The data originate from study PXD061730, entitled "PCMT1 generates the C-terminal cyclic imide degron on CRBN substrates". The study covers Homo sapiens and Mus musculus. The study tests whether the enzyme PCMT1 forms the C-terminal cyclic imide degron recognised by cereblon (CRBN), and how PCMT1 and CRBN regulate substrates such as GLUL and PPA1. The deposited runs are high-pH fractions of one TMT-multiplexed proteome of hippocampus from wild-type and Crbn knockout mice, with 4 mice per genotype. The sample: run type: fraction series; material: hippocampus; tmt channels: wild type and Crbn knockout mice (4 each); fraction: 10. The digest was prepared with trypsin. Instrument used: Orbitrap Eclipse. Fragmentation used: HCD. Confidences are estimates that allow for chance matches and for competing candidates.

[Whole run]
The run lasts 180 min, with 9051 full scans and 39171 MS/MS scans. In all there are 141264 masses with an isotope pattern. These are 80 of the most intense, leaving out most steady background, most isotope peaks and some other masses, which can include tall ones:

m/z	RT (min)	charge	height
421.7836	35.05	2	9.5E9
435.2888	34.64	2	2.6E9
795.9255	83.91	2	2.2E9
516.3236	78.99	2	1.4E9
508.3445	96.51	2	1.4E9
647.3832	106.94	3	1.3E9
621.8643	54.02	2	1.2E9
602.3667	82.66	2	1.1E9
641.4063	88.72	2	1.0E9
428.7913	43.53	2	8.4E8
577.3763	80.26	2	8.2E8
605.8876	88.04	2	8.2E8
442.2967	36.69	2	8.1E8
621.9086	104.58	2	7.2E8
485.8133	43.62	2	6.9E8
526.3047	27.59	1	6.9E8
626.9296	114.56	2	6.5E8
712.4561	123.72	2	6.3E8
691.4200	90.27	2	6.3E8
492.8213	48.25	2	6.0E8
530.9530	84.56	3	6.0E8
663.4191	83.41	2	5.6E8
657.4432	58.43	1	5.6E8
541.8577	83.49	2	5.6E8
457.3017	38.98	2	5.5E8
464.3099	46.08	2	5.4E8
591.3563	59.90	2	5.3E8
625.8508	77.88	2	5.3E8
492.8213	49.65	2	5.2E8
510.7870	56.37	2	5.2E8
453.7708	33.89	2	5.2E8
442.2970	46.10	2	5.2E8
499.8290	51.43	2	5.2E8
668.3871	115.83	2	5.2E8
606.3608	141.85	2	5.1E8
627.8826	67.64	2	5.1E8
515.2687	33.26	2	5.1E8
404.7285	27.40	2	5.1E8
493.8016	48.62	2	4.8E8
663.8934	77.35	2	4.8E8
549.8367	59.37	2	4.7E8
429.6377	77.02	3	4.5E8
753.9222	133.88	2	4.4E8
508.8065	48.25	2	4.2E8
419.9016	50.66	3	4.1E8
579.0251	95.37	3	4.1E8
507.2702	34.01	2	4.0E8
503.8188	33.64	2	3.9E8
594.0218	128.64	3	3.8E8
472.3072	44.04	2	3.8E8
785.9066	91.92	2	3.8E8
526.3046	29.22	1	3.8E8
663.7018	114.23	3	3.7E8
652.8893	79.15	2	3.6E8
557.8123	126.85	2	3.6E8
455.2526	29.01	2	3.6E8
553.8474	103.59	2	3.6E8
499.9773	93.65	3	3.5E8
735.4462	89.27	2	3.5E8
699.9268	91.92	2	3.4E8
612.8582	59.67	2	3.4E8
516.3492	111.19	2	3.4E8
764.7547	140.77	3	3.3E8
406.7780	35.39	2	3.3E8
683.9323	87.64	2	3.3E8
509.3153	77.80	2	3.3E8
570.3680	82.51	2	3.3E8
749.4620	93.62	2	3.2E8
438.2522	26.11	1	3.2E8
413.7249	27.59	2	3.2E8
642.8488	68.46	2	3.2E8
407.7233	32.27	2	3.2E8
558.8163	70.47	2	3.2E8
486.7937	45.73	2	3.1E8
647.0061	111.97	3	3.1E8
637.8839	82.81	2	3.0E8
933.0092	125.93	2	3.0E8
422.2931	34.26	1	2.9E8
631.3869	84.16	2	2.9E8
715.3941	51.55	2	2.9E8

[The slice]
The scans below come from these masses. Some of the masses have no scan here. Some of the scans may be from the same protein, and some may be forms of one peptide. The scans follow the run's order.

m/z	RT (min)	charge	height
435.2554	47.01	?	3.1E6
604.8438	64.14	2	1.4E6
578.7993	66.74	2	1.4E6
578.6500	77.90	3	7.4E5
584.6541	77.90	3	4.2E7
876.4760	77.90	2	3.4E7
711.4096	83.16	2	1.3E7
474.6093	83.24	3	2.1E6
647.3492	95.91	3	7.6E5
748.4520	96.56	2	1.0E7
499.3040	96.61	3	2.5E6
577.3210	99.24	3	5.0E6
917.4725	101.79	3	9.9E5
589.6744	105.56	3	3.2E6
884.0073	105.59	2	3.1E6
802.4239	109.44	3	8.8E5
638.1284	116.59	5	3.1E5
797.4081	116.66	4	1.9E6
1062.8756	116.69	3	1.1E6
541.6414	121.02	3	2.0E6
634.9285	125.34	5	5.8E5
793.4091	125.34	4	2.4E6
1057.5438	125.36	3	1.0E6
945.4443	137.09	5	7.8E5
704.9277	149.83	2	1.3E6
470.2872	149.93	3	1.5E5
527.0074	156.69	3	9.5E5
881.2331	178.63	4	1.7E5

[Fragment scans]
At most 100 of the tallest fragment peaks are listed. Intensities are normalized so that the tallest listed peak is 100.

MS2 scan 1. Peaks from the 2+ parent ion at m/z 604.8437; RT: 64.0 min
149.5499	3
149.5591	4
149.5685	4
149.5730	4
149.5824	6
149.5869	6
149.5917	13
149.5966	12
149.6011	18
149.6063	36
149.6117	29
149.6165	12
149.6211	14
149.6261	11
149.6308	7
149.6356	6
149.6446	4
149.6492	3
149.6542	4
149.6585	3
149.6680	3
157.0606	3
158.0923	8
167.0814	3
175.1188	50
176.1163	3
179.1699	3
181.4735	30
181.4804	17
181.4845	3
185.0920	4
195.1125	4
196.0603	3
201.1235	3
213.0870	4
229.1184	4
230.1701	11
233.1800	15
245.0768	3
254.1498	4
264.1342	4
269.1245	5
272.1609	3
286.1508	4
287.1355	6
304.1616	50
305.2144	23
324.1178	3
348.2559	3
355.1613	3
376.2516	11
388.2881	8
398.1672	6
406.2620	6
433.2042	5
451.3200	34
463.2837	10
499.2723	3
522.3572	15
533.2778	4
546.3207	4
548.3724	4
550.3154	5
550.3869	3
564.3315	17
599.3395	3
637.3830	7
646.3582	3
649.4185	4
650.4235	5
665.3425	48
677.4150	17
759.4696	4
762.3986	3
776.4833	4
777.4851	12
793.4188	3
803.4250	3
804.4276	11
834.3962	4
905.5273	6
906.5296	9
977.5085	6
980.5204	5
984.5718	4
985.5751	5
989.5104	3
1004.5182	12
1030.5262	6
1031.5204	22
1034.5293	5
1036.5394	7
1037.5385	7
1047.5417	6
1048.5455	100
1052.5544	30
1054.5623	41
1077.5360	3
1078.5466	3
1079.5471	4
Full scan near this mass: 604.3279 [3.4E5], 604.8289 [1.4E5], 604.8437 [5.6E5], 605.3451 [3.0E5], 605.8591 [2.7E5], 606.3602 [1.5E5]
Shortlist:
1) (tmtpro)-TGTIVEER | very strong
Protein: Myotubularin-related protein 13 (Sbf2, E9PXF8)
Identified fragments: 175.1188 y1 | 304.1616 y2 | 433.2042 y3 | 803.4250 y7 | 406.2620 b1 | 463.2837 b2 | 564.3315 b3 | 677.4150 b4 | 776.4833 b5 | 905.5273 b6 | 158.0923 y1-NH3 | 286.1508 y2-H2O | 287.1355 y2-NH3 | 546.3207 b3-H2O | 649.4185 a4 | 305.2144 intact tag

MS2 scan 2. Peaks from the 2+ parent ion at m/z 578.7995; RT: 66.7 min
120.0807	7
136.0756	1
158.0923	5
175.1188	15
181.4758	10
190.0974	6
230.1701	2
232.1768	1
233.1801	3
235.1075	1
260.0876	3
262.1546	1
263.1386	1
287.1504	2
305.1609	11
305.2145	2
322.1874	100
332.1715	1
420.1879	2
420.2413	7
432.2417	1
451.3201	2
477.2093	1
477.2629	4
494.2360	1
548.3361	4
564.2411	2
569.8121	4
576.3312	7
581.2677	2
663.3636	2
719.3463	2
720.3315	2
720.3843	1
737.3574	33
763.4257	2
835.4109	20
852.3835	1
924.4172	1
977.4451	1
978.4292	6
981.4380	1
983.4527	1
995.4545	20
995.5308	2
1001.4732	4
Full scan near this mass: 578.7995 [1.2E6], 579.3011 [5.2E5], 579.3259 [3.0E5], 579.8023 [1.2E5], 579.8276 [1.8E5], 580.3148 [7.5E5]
Shortlist:
1) (tmtpro)-DGVSGDFR | very strong
Protein: Ribosyldihydronicotinamide dehydrogenase [quinone] (Nqo2, Q9JI75)
Identified fragments: 175.1188 y1 | 322.1874 y2 | 494.2360 y4 | 581.2677 y5 | 737.3574 y7 | 420.2413 b1 | 477.2629 b2 | 576.3312 b3 | 663.3636 b4 | 720.3843 b5 | 835.4109 b6 | 158.0923 y1-NH3 | 305.1609 y2-NH3 | 420.1879 y3-NH3 | 477.2093 y4-NH3 | 564.2411 y5-NH3 | 719.3463 y7-H2O | 720.3315 y7-NH3 | 548.3361 a3 | 260.0876 internal-SGD | 120.0807 immonium F | 305.2145 intact tag

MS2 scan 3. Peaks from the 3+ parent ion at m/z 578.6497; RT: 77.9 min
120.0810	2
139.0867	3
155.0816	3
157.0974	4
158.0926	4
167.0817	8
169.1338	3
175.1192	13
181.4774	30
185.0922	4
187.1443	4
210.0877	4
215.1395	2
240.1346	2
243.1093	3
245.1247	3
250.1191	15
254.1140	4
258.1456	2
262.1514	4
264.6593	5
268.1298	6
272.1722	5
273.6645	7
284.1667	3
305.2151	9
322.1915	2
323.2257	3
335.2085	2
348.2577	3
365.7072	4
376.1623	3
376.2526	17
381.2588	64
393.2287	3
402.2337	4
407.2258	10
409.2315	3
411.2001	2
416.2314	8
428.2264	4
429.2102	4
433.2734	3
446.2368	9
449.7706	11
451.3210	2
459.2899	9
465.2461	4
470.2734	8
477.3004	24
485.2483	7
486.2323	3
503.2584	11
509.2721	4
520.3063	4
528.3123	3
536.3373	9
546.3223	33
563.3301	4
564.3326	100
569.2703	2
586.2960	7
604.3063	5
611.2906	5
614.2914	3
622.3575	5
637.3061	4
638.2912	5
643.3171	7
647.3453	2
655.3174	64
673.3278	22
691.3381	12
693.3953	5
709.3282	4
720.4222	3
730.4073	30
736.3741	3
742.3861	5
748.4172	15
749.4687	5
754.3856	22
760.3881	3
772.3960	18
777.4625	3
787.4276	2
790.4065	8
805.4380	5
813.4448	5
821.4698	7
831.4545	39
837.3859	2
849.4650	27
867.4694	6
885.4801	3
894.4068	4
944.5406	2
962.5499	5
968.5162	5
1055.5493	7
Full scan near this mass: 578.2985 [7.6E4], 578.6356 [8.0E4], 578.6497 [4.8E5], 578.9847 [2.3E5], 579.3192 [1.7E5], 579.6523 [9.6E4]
Shortlist: no peptide assigned

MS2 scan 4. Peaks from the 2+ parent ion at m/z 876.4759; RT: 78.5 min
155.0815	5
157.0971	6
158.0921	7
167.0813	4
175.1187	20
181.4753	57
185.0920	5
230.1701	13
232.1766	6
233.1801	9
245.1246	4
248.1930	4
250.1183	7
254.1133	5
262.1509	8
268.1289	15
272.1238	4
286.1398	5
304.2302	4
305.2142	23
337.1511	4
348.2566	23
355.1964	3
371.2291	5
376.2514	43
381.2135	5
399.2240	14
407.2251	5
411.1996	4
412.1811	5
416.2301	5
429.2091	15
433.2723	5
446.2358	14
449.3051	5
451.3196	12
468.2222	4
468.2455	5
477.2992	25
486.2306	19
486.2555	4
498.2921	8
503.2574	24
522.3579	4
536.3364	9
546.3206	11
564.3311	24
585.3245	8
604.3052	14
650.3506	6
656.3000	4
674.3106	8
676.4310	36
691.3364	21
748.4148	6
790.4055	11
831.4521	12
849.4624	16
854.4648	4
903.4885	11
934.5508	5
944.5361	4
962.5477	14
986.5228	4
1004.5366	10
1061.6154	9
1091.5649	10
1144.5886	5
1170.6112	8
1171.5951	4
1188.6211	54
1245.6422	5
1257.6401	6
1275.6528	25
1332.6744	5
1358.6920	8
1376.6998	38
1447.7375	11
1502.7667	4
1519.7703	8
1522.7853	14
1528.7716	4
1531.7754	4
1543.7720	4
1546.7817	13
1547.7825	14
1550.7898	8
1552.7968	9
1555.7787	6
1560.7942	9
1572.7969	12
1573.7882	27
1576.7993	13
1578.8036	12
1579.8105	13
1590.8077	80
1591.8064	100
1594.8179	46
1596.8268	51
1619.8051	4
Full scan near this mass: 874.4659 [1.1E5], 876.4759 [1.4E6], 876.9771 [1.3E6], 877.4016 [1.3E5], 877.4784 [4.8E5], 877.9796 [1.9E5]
Shortlist:
1) (tmtpro)-ATSPSTLVSTGPSSR | very strong
Protein: Microtubule-associated protein 4 (Map4, P27546)
Identified fragments: 175.1187 y1 | 262.1509 y2 | 446.2358 y4 | 503.2574 y5 | 604.3052 y6 | 691.3364 y7 | 790.4055 y8 | 903.4885 y9 | 1004.5366 y10 | 1091.5649 y11 | 1188.6211 y12 | 1275.6528 y13 | 1376.6998 y14 | 376.2514 b1 | 477.2992 b2 | 564.3311 b3 | 748.4148 b5 | 849.4624 b6 | 962.5477 b7 | 1061.6154 b8 | 158.0921 y1-NH3 | 245.1246 y2-NH3 | 429.2091 y4-NH3 | 486.2306 y5-NH3 | 674.3106 y7-NH3 | 986.5228 y10-H2O | 1170.6112 y12-H2O | 1171.5951 y12-NH3 | 1257.6401 y13-H2O | 1358.6920 y14-H2O | 546.3206 b3-H2O | 831.4521 b6-H2O | 944.5361 b7-H2O | 348.2566 a1 | 449.3051 a2 | 536.3364 a3 | 934.5508 a7 | 155.0815 internal-GP | 157.0971 internal-SP-CO | 167.0813 internal-SP-H2O | 185.0920 internal-SP | 254.1133 internal-SPS-H2O | 268.1289 internal-TSP-H2O | 272.1238 internal-SPS | 286.1398 internal-TSP | 399.2240 internal-PSTL | 498.2921 internal-PSTLV | 585.3245 internal-PSTLVS | 305.2142 intact tag

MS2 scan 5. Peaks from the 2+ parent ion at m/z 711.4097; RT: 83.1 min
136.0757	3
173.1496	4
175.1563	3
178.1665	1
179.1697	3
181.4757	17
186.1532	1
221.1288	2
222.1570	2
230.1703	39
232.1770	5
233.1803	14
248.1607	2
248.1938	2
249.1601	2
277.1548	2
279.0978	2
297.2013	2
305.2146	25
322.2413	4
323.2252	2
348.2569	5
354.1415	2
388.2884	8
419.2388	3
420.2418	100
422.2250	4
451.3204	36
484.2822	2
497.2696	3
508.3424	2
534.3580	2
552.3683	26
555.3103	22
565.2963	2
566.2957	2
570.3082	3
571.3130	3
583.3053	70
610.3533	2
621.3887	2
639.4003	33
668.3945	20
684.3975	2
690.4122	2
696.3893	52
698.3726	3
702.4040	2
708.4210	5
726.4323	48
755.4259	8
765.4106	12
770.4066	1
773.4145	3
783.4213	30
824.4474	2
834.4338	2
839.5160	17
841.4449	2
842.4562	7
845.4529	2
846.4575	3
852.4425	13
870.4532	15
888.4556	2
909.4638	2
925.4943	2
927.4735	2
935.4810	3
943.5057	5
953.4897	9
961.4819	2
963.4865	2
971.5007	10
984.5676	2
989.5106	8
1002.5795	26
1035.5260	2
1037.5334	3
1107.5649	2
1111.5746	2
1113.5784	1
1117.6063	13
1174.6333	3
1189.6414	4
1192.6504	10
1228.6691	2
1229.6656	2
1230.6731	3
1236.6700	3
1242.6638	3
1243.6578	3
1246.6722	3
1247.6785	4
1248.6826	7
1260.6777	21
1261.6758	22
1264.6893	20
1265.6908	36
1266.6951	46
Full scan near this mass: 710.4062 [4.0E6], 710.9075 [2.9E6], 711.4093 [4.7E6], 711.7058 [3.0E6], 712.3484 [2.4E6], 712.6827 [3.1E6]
Shortlist:
1) (tmtpro)-DYLSSTK(tmtpro) | very strong
Protein: Reticulon-3 (Rtn3, Q9ES97)
Identified fragments: 451.3204 y1 | 552.3683 y2 | 639.4003 y3 | 726.4323 y4 | 839.5160 y5 | 1002.5795 y6 | 420.2418 b1 | 583.3053 b2 | 696.3893 b3 | 783.4213 b4 | 870.4532 b5 | 971.5007 b6 | 534.3580 y2-H2O | 621.3887 y3-H2O | 708.4210 y4-H2O | 984.5676 y6-H2O | 565.2963 b2-H2O | 765.4106 b4-H2O | 852.4425 b5-H2O | 953.4897 b6-H2O | 555.3103 a2 | 668.3945 a3 | 755.4259 a4 | 842.4562 a5 | 943.5057 a6 | 702.4040 precursor-H2O++ | 249.1601 internal-YL-CO | 277.1548 internal-YL | 136.0757 immonium Y | 305.2146 intact tag

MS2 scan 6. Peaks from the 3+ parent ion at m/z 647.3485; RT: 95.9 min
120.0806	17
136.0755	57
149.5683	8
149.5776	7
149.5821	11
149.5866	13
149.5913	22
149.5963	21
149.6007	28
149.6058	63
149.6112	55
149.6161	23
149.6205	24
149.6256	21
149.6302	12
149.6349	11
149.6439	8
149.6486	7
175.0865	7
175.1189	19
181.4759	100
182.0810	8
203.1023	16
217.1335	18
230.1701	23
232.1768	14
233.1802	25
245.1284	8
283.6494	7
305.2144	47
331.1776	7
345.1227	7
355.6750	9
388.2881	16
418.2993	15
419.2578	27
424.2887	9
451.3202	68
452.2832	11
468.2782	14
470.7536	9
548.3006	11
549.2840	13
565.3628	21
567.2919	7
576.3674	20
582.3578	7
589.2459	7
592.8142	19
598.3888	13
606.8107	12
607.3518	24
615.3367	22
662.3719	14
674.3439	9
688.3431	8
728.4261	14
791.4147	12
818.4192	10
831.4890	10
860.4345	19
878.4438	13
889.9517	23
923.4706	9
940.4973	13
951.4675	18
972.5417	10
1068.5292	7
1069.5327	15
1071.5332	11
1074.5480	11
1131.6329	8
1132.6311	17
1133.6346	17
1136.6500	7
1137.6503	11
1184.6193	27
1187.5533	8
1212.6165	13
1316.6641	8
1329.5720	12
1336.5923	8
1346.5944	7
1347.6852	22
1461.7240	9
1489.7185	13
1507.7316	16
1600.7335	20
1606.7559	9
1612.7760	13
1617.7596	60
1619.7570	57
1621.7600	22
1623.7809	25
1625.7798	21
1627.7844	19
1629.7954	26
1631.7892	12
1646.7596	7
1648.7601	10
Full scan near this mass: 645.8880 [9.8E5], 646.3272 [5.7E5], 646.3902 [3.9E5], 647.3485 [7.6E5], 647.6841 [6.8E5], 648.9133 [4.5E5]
Shortlist:
1) (tmtpro)-YRPSC(cam)PFYNK(tmtpro) | very strong
Protein: U2 small nuclear ribonucleoprotein auxiliary factor 35 kDa subunit-related protein 2-like (Zrsr2-ps1, Q64707)
Identified fragments: 451.3202 y1 | 565.3628 y2 | 728.4261 y3 | 972.5417 y5 | 1316.6641 y8 | 468.2782 b1 | 1212.6165 b7 | 606.8107 b7++ | 688.3431 b8++ | 1489.7185 b9 | 607.3518 b2-NH3 | 951.4675 b5-NH3 | 1184.6193 a7 | 1461.7240 a9 | 120.0806 immonium F | 136.0755 immonium Y | 305.2144 intact tag

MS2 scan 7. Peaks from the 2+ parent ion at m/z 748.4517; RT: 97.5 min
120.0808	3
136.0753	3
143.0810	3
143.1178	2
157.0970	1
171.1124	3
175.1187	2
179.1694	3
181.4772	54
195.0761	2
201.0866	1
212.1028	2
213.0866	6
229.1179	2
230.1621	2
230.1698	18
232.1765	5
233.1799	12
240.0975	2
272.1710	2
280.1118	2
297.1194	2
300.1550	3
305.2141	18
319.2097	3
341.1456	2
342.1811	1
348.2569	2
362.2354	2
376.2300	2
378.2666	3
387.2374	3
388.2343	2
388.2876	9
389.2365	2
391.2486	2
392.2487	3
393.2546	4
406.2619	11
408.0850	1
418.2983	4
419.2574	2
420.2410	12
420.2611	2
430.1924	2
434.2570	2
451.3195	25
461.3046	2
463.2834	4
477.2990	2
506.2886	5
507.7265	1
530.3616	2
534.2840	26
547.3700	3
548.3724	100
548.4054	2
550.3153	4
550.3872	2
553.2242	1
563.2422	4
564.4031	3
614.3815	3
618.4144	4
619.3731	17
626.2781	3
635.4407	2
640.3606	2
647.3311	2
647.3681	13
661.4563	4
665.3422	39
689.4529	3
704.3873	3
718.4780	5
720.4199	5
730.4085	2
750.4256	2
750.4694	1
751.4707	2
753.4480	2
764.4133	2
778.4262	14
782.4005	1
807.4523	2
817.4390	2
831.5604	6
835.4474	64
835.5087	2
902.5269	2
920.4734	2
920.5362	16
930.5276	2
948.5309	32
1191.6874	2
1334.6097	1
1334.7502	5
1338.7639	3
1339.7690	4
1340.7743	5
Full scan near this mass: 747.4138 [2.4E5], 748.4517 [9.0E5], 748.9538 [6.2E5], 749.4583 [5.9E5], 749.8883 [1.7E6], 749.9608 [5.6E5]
Shortlist:
1) (tmtpro)-TGSDLGIPK(tmtpro) | very strong
Protein: Reticulon-3 (Rtn3, Q9ES97)
Identified fragments: 451.3195 y1 | 548.3724 y2 | 661.4563 y3 | 718.4780 y4 | 831.5604 y5 | 406.2619 b1 | 463.2834 b2 | 550.3153 b3 | 665.3422 b4 | 778.4262 b5 | 835.4474 b6 | 948.5309 b7 | 530.3616 y2-H2O | 647.3311 b4-H2O | 817.4390 b6-H2O | 930.5276 b7-H2O | 378.2666 a1 | 807.4523 a6 | 920.5362 a7 | 143.1178 internal-LG-CO | 171.1124 internal-LG | 229.1179 internal-DL | 305.2141 intact tag

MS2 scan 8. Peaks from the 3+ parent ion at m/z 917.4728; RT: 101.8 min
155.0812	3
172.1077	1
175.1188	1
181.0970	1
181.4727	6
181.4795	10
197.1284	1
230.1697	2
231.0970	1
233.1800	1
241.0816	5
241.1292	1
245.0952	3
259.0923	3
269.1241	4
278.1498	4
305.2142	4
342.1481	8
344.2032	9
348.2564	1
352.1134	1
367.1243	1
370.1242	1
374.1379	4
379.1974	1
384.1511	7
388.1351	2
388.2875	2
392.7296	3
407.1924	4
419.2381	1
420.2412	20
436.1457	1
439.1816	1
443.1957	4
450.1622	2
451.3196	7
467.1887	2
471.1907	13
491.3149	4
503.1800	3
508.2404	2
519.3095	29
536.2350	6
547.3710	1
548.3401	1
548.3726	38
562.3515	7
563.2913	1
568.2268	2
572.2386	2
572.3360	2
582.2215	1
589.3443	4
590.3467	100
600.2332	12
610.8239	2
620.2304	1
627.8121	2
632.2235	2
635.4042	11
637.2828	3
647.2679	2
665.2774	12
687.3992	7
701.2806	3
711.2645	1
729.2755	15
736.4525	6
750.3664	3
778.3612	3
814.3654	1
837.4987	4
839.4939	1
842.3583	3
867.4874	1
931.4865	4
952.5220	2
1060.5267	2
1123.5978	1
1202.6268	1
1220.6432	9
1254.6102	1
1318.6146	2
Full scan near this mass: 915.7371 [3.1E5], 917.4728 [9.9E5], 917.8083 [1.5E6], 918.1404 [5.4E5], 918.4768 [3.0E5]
Shortlist:
1) (tmtpro)-DVAPPM(ox)EEEIVPGNDTTSPK(tmtpro) | very strong
Protein: Microtubule-associated protein 4 (Map4, P27546)
Identified fragments: 451.3196 y1 | 548.3726 y2 | 635.4042 y3 | 736.4525 y4 | 837.4987 y5 | 952.5220 y6 | 1123.5978 y8 | 1220.6432 y9 | 610.8239 y9++ | 420.2412 b1 | 519.3095 b2 | 590.3467 b3 | 687.3992 b4 | 931.4865 b6 | 1060.5267 b7 | 1318.6146 b9 | 1202.6268 y9-H2O | 572.3360 b3-H2O | 867.4874 b6-CH4SO | 1254.6102 b9-CH4SO | 491.3149 a2 | 562.3515 a3 | 155.0812 internal-PG | 197.1284 internal-VP | 231.0970 internal-EE-CO | 241.0816 internal-EE-H2O | 245.0952 internal-PM(ox) | 259.0923 internal-EE | 269.1241 internal-PGN | 342.1481 internal-PPM(ox) | 370.1242 internal-EEE-H2O | 374.1379 internal-PM(ox)E | 384.1511 internal-PGND | 388.1351 internal-EEE | 471.1907 internal-PPM(ox)E | 503.1800 internal-PM(ox)EE | 600.2332 internal-PPM(ox)EE | 632.2235 internal-PM(ox)EEE | 729.2755 internal-PPM(ox)EEE | 305.2142 intact tag

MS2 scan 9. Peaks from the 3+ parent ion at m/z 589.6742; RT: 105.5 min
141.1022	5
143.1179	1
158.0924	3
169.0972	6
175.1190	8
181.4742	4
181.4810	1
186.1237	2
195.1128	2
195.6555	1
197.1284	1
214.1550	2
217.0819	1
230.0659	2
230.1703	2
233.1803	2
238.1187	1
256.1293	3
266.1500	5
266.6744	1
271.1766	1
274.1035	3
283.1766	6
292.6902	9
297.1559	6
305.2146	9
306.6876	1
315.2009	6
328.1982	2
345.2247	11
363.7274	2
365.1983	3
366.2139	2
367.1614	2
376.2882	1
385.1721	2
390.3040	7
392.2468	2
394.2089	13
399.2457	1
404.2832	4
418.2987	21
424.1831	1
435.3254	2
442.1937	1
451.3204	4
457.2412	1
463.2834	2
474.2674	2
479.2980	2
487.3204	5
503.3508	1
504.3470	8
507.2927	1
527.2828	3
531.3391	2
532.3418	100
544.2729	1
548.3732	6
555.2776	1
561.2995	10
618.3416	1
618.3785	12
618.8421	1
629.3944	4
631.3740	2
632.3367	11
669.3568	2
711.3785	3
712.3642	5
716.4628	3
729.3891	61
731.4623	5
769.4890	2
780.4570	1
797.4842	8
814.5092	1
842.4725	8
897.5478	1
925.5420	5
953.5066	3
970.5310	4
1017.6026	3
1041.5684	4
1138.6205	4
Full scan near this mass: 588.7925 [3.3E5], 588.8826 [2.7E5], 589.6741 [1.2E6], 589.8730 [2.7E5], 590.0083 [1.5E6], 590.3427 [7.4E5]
Shortlist:
1) (tmtpro)-LNPPAQLPASEGLR | very strong
Protein: Microtubule-associated protein 1S (Map1s, Q8C052)
Identified fragments: 175.1190 y1 | 345.2247 y3 | 474.2674 y4 | 561.2995 y5 | 632.3367 y6 | 729.3891 y7 | 365.1983 y7++ | 842.4725 y8 | 970.5310 y9 | 1041.5684 y10 | 1138.6205 y11 | 618.3416 y12++ | 418.2987 b1 | 532.3418 b2 | 629.3944 b3 | 797.4842 b5 | 925.5420 b6 | 158.0924 y1-NH3 | 271.1766 y2-NH3 | 328.1982 y3-NH3 | 457.2412 y4-NH3 | 544.2729 y5-NH3 | 711.3785 y7-H2O | 712.3642 y7-NH3 | 953.5066 y9-NH3 | 780.4570 b5-NH3 | 390.3040 a1 | 504.3470 a2 | 769.4890 a5 | 897.5478 a6 | 141.1022 internal-PA-CO | 169.0972 internal-PA | 195.1128 internal-PP | 217.0819 internal-SE | 238.1187 internal-PAS-H2O | 256.1293 internal-PAS | 266.1500 internal-PPA | 274.1035 internal-SEG | 297.1559 internal-PAQ | 385.1721 internal-PASE | 394.2089 internal-PPAQ | 442.1937 internal-PASEG | 507.2927 internal-PPAQL | 555.2776 internal-PASEGL | 305.2146 intact tag | 618.8421 y12++ isotope

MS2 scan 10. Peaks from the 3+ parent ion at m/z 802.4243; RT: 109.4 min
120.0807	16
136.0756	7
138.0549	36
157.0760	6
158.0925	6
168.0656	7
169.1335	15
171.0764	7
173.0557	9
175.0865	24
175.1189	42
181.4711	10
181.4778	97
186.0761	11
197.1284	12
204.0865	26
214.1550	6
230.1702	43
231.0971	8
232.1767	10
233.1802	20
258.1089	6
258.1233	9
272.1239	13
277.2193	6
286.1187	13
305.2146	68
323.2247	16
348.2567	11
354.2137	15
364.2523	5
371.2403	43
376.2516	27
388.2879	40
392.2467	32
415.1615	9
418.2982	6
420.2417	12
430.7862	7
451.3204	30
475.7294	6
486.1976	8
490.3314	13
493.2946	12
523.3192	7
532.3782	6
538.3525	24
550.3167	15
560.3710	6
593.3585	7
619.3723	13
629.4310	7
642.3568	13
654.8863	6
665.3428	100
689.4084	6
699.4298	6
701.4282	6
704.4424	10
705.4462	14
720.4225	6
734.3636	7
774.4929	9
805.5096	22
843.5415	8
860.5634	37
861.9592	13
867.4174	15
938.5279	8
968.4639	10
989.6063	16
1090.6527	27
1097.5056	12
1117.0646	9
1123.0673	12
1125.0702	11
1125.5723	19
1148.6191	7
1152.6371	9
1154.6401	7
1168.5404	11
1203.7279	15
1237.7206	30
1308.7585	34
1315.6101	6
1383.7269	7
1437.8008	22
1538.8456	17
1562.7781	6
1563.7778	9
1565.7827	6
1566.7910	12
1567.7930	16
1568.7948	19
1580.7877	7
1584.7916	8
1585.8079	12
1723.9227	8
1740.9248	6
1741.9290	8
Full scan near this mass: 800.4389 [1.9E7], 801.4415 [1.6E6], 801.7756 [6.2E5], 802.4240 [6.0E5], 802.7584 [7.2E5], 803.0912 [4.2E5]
Shortlist:
1) (tmtpro)-STGDW(ox)TEAFTEGK(tmtpro)PVR | strong
Protein: Reticulon-3 (Rtn3, Q9ES97)
Identified fragments: 175.1189 y1 | 371.2403 y3 | 860.5634 y5 | 430.7862 y5++ | 989.6063 y6 | 1090.6527 y7 | 1237.7206 y8 | 1308.7585 y9 | 654.8863 y9++ | 1437.8008 y10 | 1538.8456 y11 | 1740.9248 y12 | 392.2467 b1 | 493.2946 b2 | 550.3167 b3 | 665.3428 b4 | 867.4174 b5 | 968.4639 b6 | 1097.5056 b7 | 1168.5404 b8 | 1315.6101 b9 | 158.0925 y1-NH3 | 354.2137 y3-NH3 | 843.5415 y5-NH3 | 861.9592 y12-H2O++ | 364.2523 a1 | 619.3723 internal-EGK(tmtpro) | 629.4310 internal-K(tmtpro)PV | 720.4225 internal-TEGK(tmtpro) | 120.0807 immonium F | 305.2146 intact tag | 1741.9290 y12 isotope

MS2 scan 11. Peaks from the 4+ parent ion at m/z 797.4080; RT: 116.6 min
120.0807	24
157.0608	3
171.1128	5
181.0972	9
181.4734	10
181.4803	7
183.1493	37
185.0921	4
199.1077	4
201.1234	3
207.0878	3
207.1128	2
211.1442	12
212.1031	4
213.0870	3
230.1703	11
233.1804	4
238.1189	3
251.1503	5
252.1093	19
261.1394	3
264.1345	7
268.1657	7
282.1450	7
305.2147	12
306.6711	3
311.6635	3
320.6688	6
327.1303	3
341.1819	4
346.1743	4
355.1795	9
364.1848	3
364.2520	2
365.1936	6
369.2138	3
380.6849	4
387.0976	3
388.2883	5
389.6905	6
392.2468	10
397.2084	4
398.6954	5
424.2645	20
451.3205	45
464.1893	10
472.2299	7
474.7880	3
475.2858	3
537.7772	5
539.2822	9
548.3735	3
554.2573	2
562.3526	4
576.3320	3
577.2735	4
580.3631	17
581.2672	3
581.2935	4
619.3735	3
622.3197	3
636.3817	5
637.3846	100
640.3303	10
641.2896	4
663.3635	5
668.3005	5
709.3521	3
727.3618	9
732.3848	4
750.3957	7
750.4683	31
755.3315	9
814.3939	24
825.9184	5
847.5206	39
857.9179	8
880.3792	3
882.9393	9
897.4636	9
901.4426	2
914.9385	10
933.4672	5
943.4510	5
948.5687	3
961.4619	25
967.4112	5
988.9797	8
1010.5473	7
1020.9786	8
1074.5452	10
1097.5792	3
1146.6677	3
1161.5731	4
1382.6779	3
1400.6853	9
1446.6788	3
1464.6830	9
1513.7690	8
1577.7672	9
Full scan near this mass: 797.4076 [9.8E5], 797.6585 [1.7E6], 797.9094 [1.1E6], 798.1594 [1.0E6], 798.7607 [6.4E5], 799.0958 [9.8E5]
Shortlist:
1) (tmtpro)-SM(ox)TSSFLSSSEIHNPDPTTPLGEK(tmtpro) | very strong
Protein: Reticulon-3 (Rtn3, Q9ES97)
Identified fragments: 451.3205 y1 | 580.3631 y2 | 637.3846 y3 | 750.4683 y4 | 847.5206 y5 | 424.2645 y5++ | 948.5687 y6 | 474.7880 y6++ | 1146.6677 y8 | 392.2468 b1 | 539.2822 b2 | 640.3303 b3 | 727.3618 b4 | 814.3939 b5 | 961.4619 b6 | 1074.5452 b7 | 1161.5731 b8 | 1464.6830 b11 | 1577.7672 b12 | 857.9179 b13++ | 914.9385 b14++ | 1020.9786 b16++ | 562.3526 y2-H2O | 619.3735 y3-H2O | 475.2858 b2-CH4SO | 576.3320 b3-CH4SO | 622.3197 b3-H2O | 663.3635 b4-CH4SO | 709.3521 b4-H2O | 750.3957 b5-CH4SO | 897.4636 b6-CH4SO | 943.4510 b6-H2O | 1010.5473 b7-CH4SO | 1097.5792 b8-CH4SO | 1400.6853 b11-CH4SO | 1446.6788 b11-H2O | 1513.7690 b12-CH4SO | 364.2520 a1 | 933.4672 a6 | 171.1128 internal-LG | 181.0972 internal-PT-H2O | 183.1493 internal-PL-CO | 185.0921 internal-PD-CO | 199.1077 internal-PT | 201.1234 internal-LS | 211.1442 internal-PL | 212.1031 internal-NP | 213.0870 internal-PD | 251.1503 internal-IH | 252.1093 internal-HN | 268.1657 internal-PLG | 327.1303 internal-NPD | 365.1936 internal-IHN | 369.2138 internal-TPLG | 397.2084 internal-PTTP | 464.1893 internal-HNPD | 120.0807 immonium F | 305.2147 intact tag

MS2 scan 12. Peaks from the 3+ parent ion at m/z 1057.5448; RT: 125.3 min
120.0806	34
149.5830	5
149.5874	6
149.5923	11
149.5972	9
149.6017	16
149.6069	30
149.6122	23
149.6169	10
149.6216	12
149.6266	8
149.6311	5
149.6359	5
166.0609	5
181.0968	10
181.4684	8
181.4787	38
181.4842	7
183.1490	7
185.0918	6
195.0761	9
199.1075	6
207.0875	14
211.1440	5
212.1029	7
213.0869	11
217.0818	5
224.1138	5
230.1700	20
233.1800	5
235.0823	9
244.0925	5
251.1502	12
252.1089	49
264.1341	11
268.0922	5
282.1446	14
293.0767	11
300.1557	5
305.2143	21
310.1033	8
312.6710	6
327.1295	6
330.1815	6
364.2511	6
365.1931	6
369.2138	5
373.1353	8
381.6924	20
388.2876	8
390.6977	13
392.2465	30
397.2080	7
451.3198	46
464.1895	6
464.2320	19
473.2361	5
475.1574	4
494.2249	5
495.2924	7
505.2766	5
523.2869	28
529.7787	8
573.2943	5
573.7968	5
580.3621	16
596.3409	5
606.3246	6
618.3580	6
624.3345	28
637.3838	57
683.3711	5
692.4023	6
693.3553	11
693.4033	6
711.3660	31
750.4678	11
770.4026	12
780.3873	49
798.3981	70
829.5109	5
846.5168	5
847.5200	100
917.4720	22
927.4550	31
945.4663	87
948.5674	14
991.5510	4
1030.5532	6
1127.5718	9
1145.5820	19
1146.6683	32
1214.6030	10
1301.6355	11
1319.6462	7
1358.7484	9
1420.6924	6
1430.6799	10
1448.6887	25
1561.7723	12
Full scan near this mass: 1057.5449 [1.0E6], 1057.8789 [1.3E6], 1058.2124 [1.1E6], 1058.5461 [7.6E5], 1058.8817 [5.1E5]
Against scan 11, the neutral mass is about 15.99 Da lighter. Recurring here: that scan's b1, y1, y2, y3, y4, y5, y6 and y8. Shifted by that mass: scan 11's b2 to 523.2869, b3 to 624.3345, b4 to 711.3660, b5 to 798.3981, b6 to 945.4663.
Shortlist:
1) (tmtpro)-SMTSSFLSSSEIHNPDPTTPLGEK(tmtpro) | very strong
Protein: Reticulon-3 (Rtn3, Q9ES97)
Identified fragments: 451.3198 y1 | 580.3621 y2 | 637.3838 y3 | 750.4678 y4 | 847.5200 y5 | 948.5674 y6 | 1146.6683 y8 | 1358.7484 y10 | 392.2465 b1 | 523.2869 b2 | 624.3345 b3 | 711.3660 b4 | 798.3981 b5 | 945.4663 b6 | 1145.5820 b8 | 1319.6462 b10 | 1448.6887 b11 | 1561.7723 b12 | 829.5109 y5-H2O | 505.2766 b2-H2O | 606.3246 b3-H2O | 693.3553 b4-H2O | 780.3873 b5-H2O | 927.4550 b6-H2O | 1127.5718 b8-H2O | 1214.6030 b9-H2O | 1301.6355 b10-H2O | 1430.6799 b11-H2O | 364.2511 a1 | 495.2924 a2 | 596.3409 a3 | 683.3711 a4 | 770.4026 a5 | 917.4720 a6 | 1420.6924 a11 | 181.0968 internal-PT-H2O | 183.1490 internal-PL-CO | 185.0918 internal-PD-CO | 199.1075 internal-PT | 211.1440 internal-PL | 212.1029 internal-NP | 213.0869 internal-PD | 217.0818 internal-SE | 224.1138 internal-HN-CO | 251.1502 internal-IH | 252.1089 internal-HN | 282.1446 internal-PTT-H2O | 300.1557 internal-PTT | 327.1295 internal-NPD | 365.1931 internal-IHN | 369.2138 internal-TPLG | 397.2080 internal-PTTP | 464.1895 internal-HNPD | 120.0806 immonium F | 305.2143 intact tag

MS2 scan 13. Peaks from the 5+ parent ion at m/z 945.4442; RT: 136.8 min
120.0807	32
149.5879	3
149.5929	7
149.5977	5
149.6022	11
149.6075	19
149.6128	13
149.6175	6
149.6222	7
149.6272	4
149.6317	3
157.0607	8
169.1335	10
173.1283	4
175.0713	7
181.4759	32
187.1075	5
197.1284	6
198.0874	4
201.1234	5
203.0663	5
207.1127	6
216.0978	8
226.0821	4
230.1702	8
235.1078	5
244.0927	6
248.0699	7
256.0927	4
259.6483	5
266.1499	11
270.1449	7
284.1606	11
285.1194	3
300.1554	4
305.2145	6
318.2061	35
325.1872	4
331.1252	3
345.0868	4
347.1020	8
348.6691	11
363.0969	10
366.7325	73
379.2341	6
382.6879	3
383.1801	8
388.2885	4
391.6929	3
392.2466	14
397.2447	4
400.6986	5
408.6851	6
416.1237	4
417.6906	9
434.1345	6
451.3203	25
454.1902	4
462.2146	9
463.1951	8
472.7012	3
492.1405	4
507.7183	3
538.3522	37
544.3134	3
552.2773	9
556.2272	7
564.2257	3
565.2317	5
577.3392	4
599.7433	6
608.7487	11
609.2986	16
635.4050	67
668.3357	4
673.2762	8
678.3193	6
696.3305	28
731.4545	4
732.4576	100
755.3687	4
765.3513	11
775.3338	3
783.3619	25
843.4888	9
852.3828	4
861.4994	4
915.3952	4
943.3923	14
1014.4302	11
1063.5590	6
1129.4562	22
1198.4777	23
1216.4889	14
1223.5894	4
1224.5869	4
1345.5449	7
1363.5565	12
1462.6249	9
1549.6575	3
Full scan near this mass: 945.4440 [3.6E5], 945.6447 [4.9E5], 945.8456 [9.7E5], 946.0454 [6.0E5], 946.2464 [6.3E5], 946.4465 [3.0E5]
Shortlist:
1) (tmtpro)-SC(cam)GSSC(cam)ADSFVSSSSSQPVSIFSTSQAGLSSLC(cam)SDEPPSK(tmtpro) | strong
Protein: Reticulon-3 (Rtn3, Q9ES97)
Identified fragments: 451.3203 y1 | 538.3522 y2 | 635.4050 y3 | 318.2061 y3++ | 732.4576 y4 | 366.7325 y4++ | 861.4994 y5 | 1063.5590 y7 | 1223.5894 y8 | 392.2466 b1 | 552.2773 b2 | 609.2986 b3 | 696.3305 b4 | 783.3619 b5 | 943.3923 b6 | 1014.4302 b7 | 1129.4562 b8 | 1216.4889 b9 | 1363.5565 b10 | 1462.6249 b11 | 1549.6575 b12 | 843.4888 y5-H2O | 678.3193 b4-H2O | 765.3513 b5-H2O | 1198.4777 b9-H2O | 1345.5449 b10-H2O | 668.3357 a4 | 755.3687 a5 | 915.3952 a6 | 157.0607 internal-SS-H2O | 169.1335 internal-PV-CO | 173.1283 internal-SI-CO | 175.0713 internal-SS | 187.1075 internal-VS | 197.1284 internal-PV | 198.0874 internal-SQ-H2O | 201.1234 internal-SI | 203.0663 internal-DS | 207.1127 internal-SF-CO | 216.0978 internal-SQ | 235.1078 internal-SF | 248.0699 internal-SC(cam) | 266.1499 internal-PVS-H2O | 284.1606 internal-PVS | 325.1872 internal-QPV | 345.0868 internal-C(cam)SD-H2O | 347.1020 internal-C(cam)AD | 363.0969 internal-C(cam)SD | 397.2447 internal-PVSI | 434.1345 internal-SC(cam)AD | 492.1405 internal-C(cam)SDE | 544.3134 internal-PVSIF | 120.0807 immonium F | 305.2145 intact tag | 1224.5869 y8 isotope

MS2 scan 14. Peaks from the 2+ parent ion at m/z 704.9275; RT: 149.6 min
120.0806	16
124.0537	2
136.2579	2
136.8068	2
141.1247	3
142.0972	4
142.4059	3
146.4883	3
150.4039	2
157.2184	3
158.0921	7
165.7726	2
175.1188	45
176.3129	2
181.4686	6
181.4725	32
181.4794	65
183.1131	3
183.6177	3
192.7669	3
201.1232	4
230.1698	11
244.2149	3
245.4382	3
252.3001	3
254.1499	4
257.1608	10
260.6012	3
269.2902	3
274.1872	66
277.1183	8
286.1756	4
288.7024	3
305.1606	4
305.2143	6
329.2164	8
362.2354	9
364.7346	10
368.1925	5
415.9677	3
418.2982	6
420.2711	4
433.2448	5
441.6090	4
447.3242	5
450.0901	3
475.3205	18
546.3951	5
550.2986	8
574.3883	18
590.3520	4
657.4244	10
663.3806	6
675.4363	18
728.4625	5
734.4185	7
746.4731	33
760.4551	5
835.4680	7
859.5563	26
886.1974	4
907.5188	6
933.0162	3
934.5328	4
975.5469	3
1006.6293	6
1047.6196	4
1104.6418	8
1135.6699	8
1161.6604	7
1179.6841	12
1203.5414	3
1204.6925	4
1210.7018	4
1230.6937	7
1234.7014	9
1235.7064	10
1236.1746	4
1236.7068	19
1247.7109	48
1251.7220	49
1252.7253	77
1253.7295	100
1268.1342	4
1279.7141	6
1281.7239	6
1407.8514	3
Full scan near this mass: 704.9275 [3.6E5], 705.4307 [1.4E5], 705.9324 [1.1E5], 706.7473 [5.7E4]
Shortlist:
1) (tmtpro)-GLVTALFEVR | very strong
Protein: UPF0606 protein KIAA1549 (Kiaa1549, Q68FD9)
Identified fragments: 175.1188 y1 | 274.1872 y2 | 550.2986 y4 | 663.3806 y5 | 734.4185 y6 | 835.4680 y7 | 934.5328 y8 | 1047.6196 y9 | 362.2354 b1 | 475.3205 b2 | 574.3883 b3 | 675.4363 b4 | 746.4731 b5 | 859.5563 b6 | 1006.6293 b7 | 1135.6699 b8 | 158.0921 y1-NH3 | 257.1608 y2-NH3 | 657.4244 b4-H2O | 728.4625 b5-H2O | 447.3242 a2 | 546.3951 a3 | 286.1756 internal-TAL | 433.2448 internal-TALF | 120.0806 immonium F | 305.2143 intact tag

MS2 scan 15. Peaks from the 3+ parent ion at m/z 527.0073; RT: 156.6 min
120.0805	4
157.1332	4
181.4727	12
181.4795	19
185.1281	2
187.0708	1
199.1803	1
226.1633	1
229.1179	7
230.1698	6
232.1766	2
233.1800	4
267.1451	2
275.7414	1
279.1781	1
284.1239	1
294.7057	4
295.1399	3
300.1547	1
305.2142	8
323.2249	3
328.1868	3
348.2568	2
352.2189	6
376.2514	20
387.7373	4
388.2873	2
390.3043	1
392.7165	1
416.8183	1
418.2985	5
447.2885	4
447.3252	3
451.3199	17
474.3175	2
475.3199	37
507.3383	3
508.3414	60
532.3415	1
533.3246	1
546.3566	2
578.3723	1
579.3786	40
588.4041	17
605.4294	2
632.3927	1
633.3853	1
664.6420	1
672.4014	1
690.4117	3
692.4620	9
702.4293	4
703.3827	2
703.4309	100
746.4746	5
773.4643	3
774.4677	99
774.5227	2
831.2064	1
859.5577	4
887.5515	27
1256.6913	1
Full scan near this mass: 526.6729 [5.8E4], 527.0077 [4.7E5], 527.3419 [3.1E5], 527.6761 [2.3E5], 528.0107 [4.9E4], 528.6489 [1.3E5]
Shortlist:
1) (tmtpro)-AVLDALLAGK(tmtpro) | very strong
Protein: Microtubule-associated protein 1S (Map1s, Q8C052)
Identified fragments: 451.3199 y1 | 226.1633 y1++ | 508.3414 y2 | 579.3786 y3 | 692.4620 y4 | 376.2514 b1 | 475.3199 b2 | 588.4041 b3 | 703.4309 b4 | 774.4677 b5 | 887.5515 b6 | 859.5577 y6-NH3 | 348.2568 a1 | 447.3252 a2 | 746.4746 a5 | 157.1332 internal-AL-CO | 185.1281 internal-AL | 187.0708 internal-DA | 229.1179 internal-LD | 300.1547 internal-LDA | 328.1868 internal-VLD | 305.2142 intact tag

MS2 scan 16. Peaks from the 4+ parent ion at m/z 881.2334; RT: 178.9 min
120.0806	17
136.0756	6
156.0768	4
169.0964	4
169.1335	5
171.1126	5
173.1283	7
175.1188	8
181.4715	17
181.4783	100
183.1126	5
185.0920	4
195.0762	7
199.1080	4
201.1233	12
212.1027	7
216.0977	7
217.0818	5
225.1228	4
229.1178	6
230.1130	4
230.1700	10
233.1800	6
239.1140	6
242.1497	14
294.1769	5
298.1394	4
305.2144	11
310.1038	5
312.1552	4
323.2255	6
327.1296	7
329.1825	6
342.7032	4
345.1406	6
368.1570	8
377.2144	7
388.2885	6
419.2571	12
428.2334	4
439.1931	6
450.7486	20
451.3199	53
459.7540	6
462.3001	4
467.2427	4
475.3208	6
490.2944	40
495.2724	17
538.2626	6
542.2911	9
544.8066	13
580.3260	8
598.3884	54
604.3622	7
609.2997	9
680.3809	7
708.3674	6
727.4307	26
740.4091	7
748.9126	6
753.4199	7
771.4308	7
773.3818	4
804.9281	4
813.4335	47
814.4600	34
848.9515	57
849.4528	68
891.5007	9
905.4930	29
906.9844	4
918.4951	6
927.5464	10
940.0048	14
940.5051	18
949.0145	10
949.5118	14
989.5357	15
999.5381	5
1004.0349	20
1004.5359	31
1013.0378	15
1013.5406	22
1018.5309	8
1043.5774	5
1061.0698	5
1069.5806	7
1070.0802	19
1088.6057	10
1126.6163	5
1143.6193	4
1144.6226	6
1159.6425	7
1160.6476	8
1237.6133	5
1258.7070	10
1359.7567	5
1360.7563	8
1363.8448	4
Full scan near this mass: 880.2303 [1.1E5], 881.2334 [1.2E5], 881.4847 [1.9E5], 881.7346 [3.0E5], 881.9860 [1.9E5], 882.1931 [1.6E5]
Shortlist:
1) (tmtpro)-NAPPSFAVAVTHEAISQLLQTDLSEFK(tmtpro) | very strong
Protein: Protein phosphatase 1F (Ppm1f, Q8CGA0)
Identified fragments: 451.3199 y1 | 598.3884 y2 | 727.4307 y3 | 814.4600 y4 | 927.5464 y5 | 1143.6193 y7 | 419.2571 b1 | 490.2944 b2 | 771.4308 b5 | 918.4951 b6 | 989.5357 b7 | 1088.6057 b8 | 1159.6425 b9 | 1258.7070 b10 | 1359.7567 b11 | 748.9126 b12++ | 813.4335 b13++ | 848.9515 b14++ | 905.4930 b15++ | 949.0145 b16++ | 1013.0378 b17++ | 1069.5806 b18++ | 753.4199 b5-H2O | 940.0048 b16-H2O++ | 940.5051 b16-NH3++ | 1004.0349 b17-H2O++ | 1061.0698 b18-NH3++ | 462.3001 a2 | 169.0964 internal-AP | 171.1126 internal-AV | 173.1283 internal-VT-CO | 183.1126 internal-VT-H2O | 185.0920 internal-PS | 201.1233 internal-VT | 212.1027 internal-QT-H2O | 216.0977 internal-SQ | 217.0818 internal-TD | 229.1178 internal-DL | 230.1130 internal-QT | 239.1140 internal-TH | 242.1497 internal-QL | 327.1296 internal-QTD-H2O | 329.1825 internal-ISQ | 345.1406 internal-QTD | 368.1570 internal-THE | 439.1931 internal-THEA | 120.0806 immonium F | 305.2144 intact tag | 849.4528 b14++ isotope | 949.5118 b16++ isotope | 1004.5359 b17-H2O++ isotope | 1013.5406 b17++ isotope | 1160.6476 b9 isotope

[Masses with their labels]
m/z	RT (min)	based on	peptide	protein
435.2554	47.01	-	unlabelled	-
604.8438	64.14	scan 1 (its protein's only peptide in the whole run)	(tmtpro)-TGTIVEER	Sbf2 (rests on one peptide)
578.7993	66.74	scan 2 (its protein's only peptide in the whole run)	(tmtpro)-DGVSGDFR	Nqo2 (rests on one peptide)
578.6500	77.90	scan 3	unlabelled	-
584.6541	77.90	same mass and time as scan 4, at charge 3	(tmtpro)-ATSPSTLVSTGPSSR	Map4
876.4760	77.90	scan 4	(tmtpro)-ATSPSTLVSTGPSSR	Map4
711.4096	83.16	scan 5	(tmtpro)-DYLSSTK(tmtpro)	Rtn3
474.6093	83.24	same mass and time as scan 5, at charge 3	(tmtpro)-DYLSSTK(tmtpro)	Rtn3
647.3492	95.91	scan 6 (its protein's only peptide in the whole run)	(tmtpro)-YRPSC(cam)PFYNK(tmtpro)	Zrsr2-ps1 (rests on one peptide)
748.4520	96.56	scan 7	(tmtpro)-TGSDLGIPK(tmtpro)	Rtn3
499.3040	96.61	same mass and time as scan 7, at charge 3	(tmtpro)-TGSDLGIPK(tmtpro)	Rtn3
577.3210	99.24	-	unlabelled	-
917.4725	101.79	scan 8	(tmtpro)-DVAPPM(ox)EEEIVPGNDTTSPK(tmtpro)	Map4
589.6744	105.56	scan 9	(tmtpro)-LNPPAQLPASEGLR	Map1s
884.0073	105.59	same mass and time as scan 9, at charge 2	(tmtpro)-LNPPAQLPASEGLR	Map1s
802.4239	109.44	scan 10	(tmtpro)-STGDW(ox)TEAFTEGK(tmtpro)PVR	Rtn3
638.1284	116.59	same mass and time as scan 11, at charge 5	(tmtpro)-SM(ox)TSSFLSSSEIHNPDPTTPLGEK(tmtpro)	Rtn3
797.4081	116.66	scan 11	(tmtpro)-SM(ox)TSSFLSSSEIHNPDPTTPLGEK(tmtpro)	Rtn3
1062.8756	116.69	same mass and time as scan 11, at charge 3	(tmtpro)-SM(ox)TSSFLSSSEIHNPDPTTPLGEK(tmtpro)	Rtn3
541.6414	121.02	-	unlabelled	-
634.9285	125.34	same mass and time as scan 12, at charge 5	(tmtpro)-SMTSSFLSSSEIHNPDPTTPLGEK(tmtpro)	Rtn3
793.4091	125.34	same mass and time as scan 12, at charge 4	(tmtpro)-SMTSSFLSSSEIHNPDPTTPLGEK(tmtpro)	Rtn3
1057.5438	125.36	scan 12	(tmtpro)-SMTSSFLSSSEIHNPDPTTPLGEK(tmtpro)	Rtn3
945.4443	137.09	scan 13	(tmtpro)-SC(cam)GSSC(cam)ADSFVSSSSSQPVSIFSTSQAGLSSLC(cam)SDEPPSK(tmtpro)	Rtn3
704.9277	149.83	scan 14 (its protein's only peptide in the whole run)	(tmtpro)-GLVTALFEVR	Kiaa1549 (rests on one peptide)
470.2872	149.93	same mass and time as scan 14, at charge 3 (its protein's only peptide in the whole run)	(tmtpro)-GLVTALFEVR	Kiaa1549 (rests on one peptide)
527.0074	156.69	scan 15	(tmtpro)-AVLDALLAGK(tmtpro)	Map1s
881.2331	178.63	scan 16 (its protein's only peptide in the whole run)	(tmtpro)-NAPPSFAVAVTHEAISQLLQTDLSEFK(tmtpro)	Ppm1f (rests on one peptide)

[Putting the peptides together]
- Scans 4 and 8: 2 peptides of Microtubule-associated protein 4 (Map4, P27546). These scans cover residues 328-347 and 783-797 of its 1125 residues.
- Scans 5, 7, 10, 11, 12 and 13: 5 peptides of Reticulon-3 (Rtn3, Q9ES97). These scans cover residues 42-105, 387-409 and 732-740 of its 964 residues.
- Scans 9 and 15: 2 peptides of Microtubule-associated protein 1S (Map1s, Q8C052). These scans cover residues 188-201 and 905-914 of its 973 residues.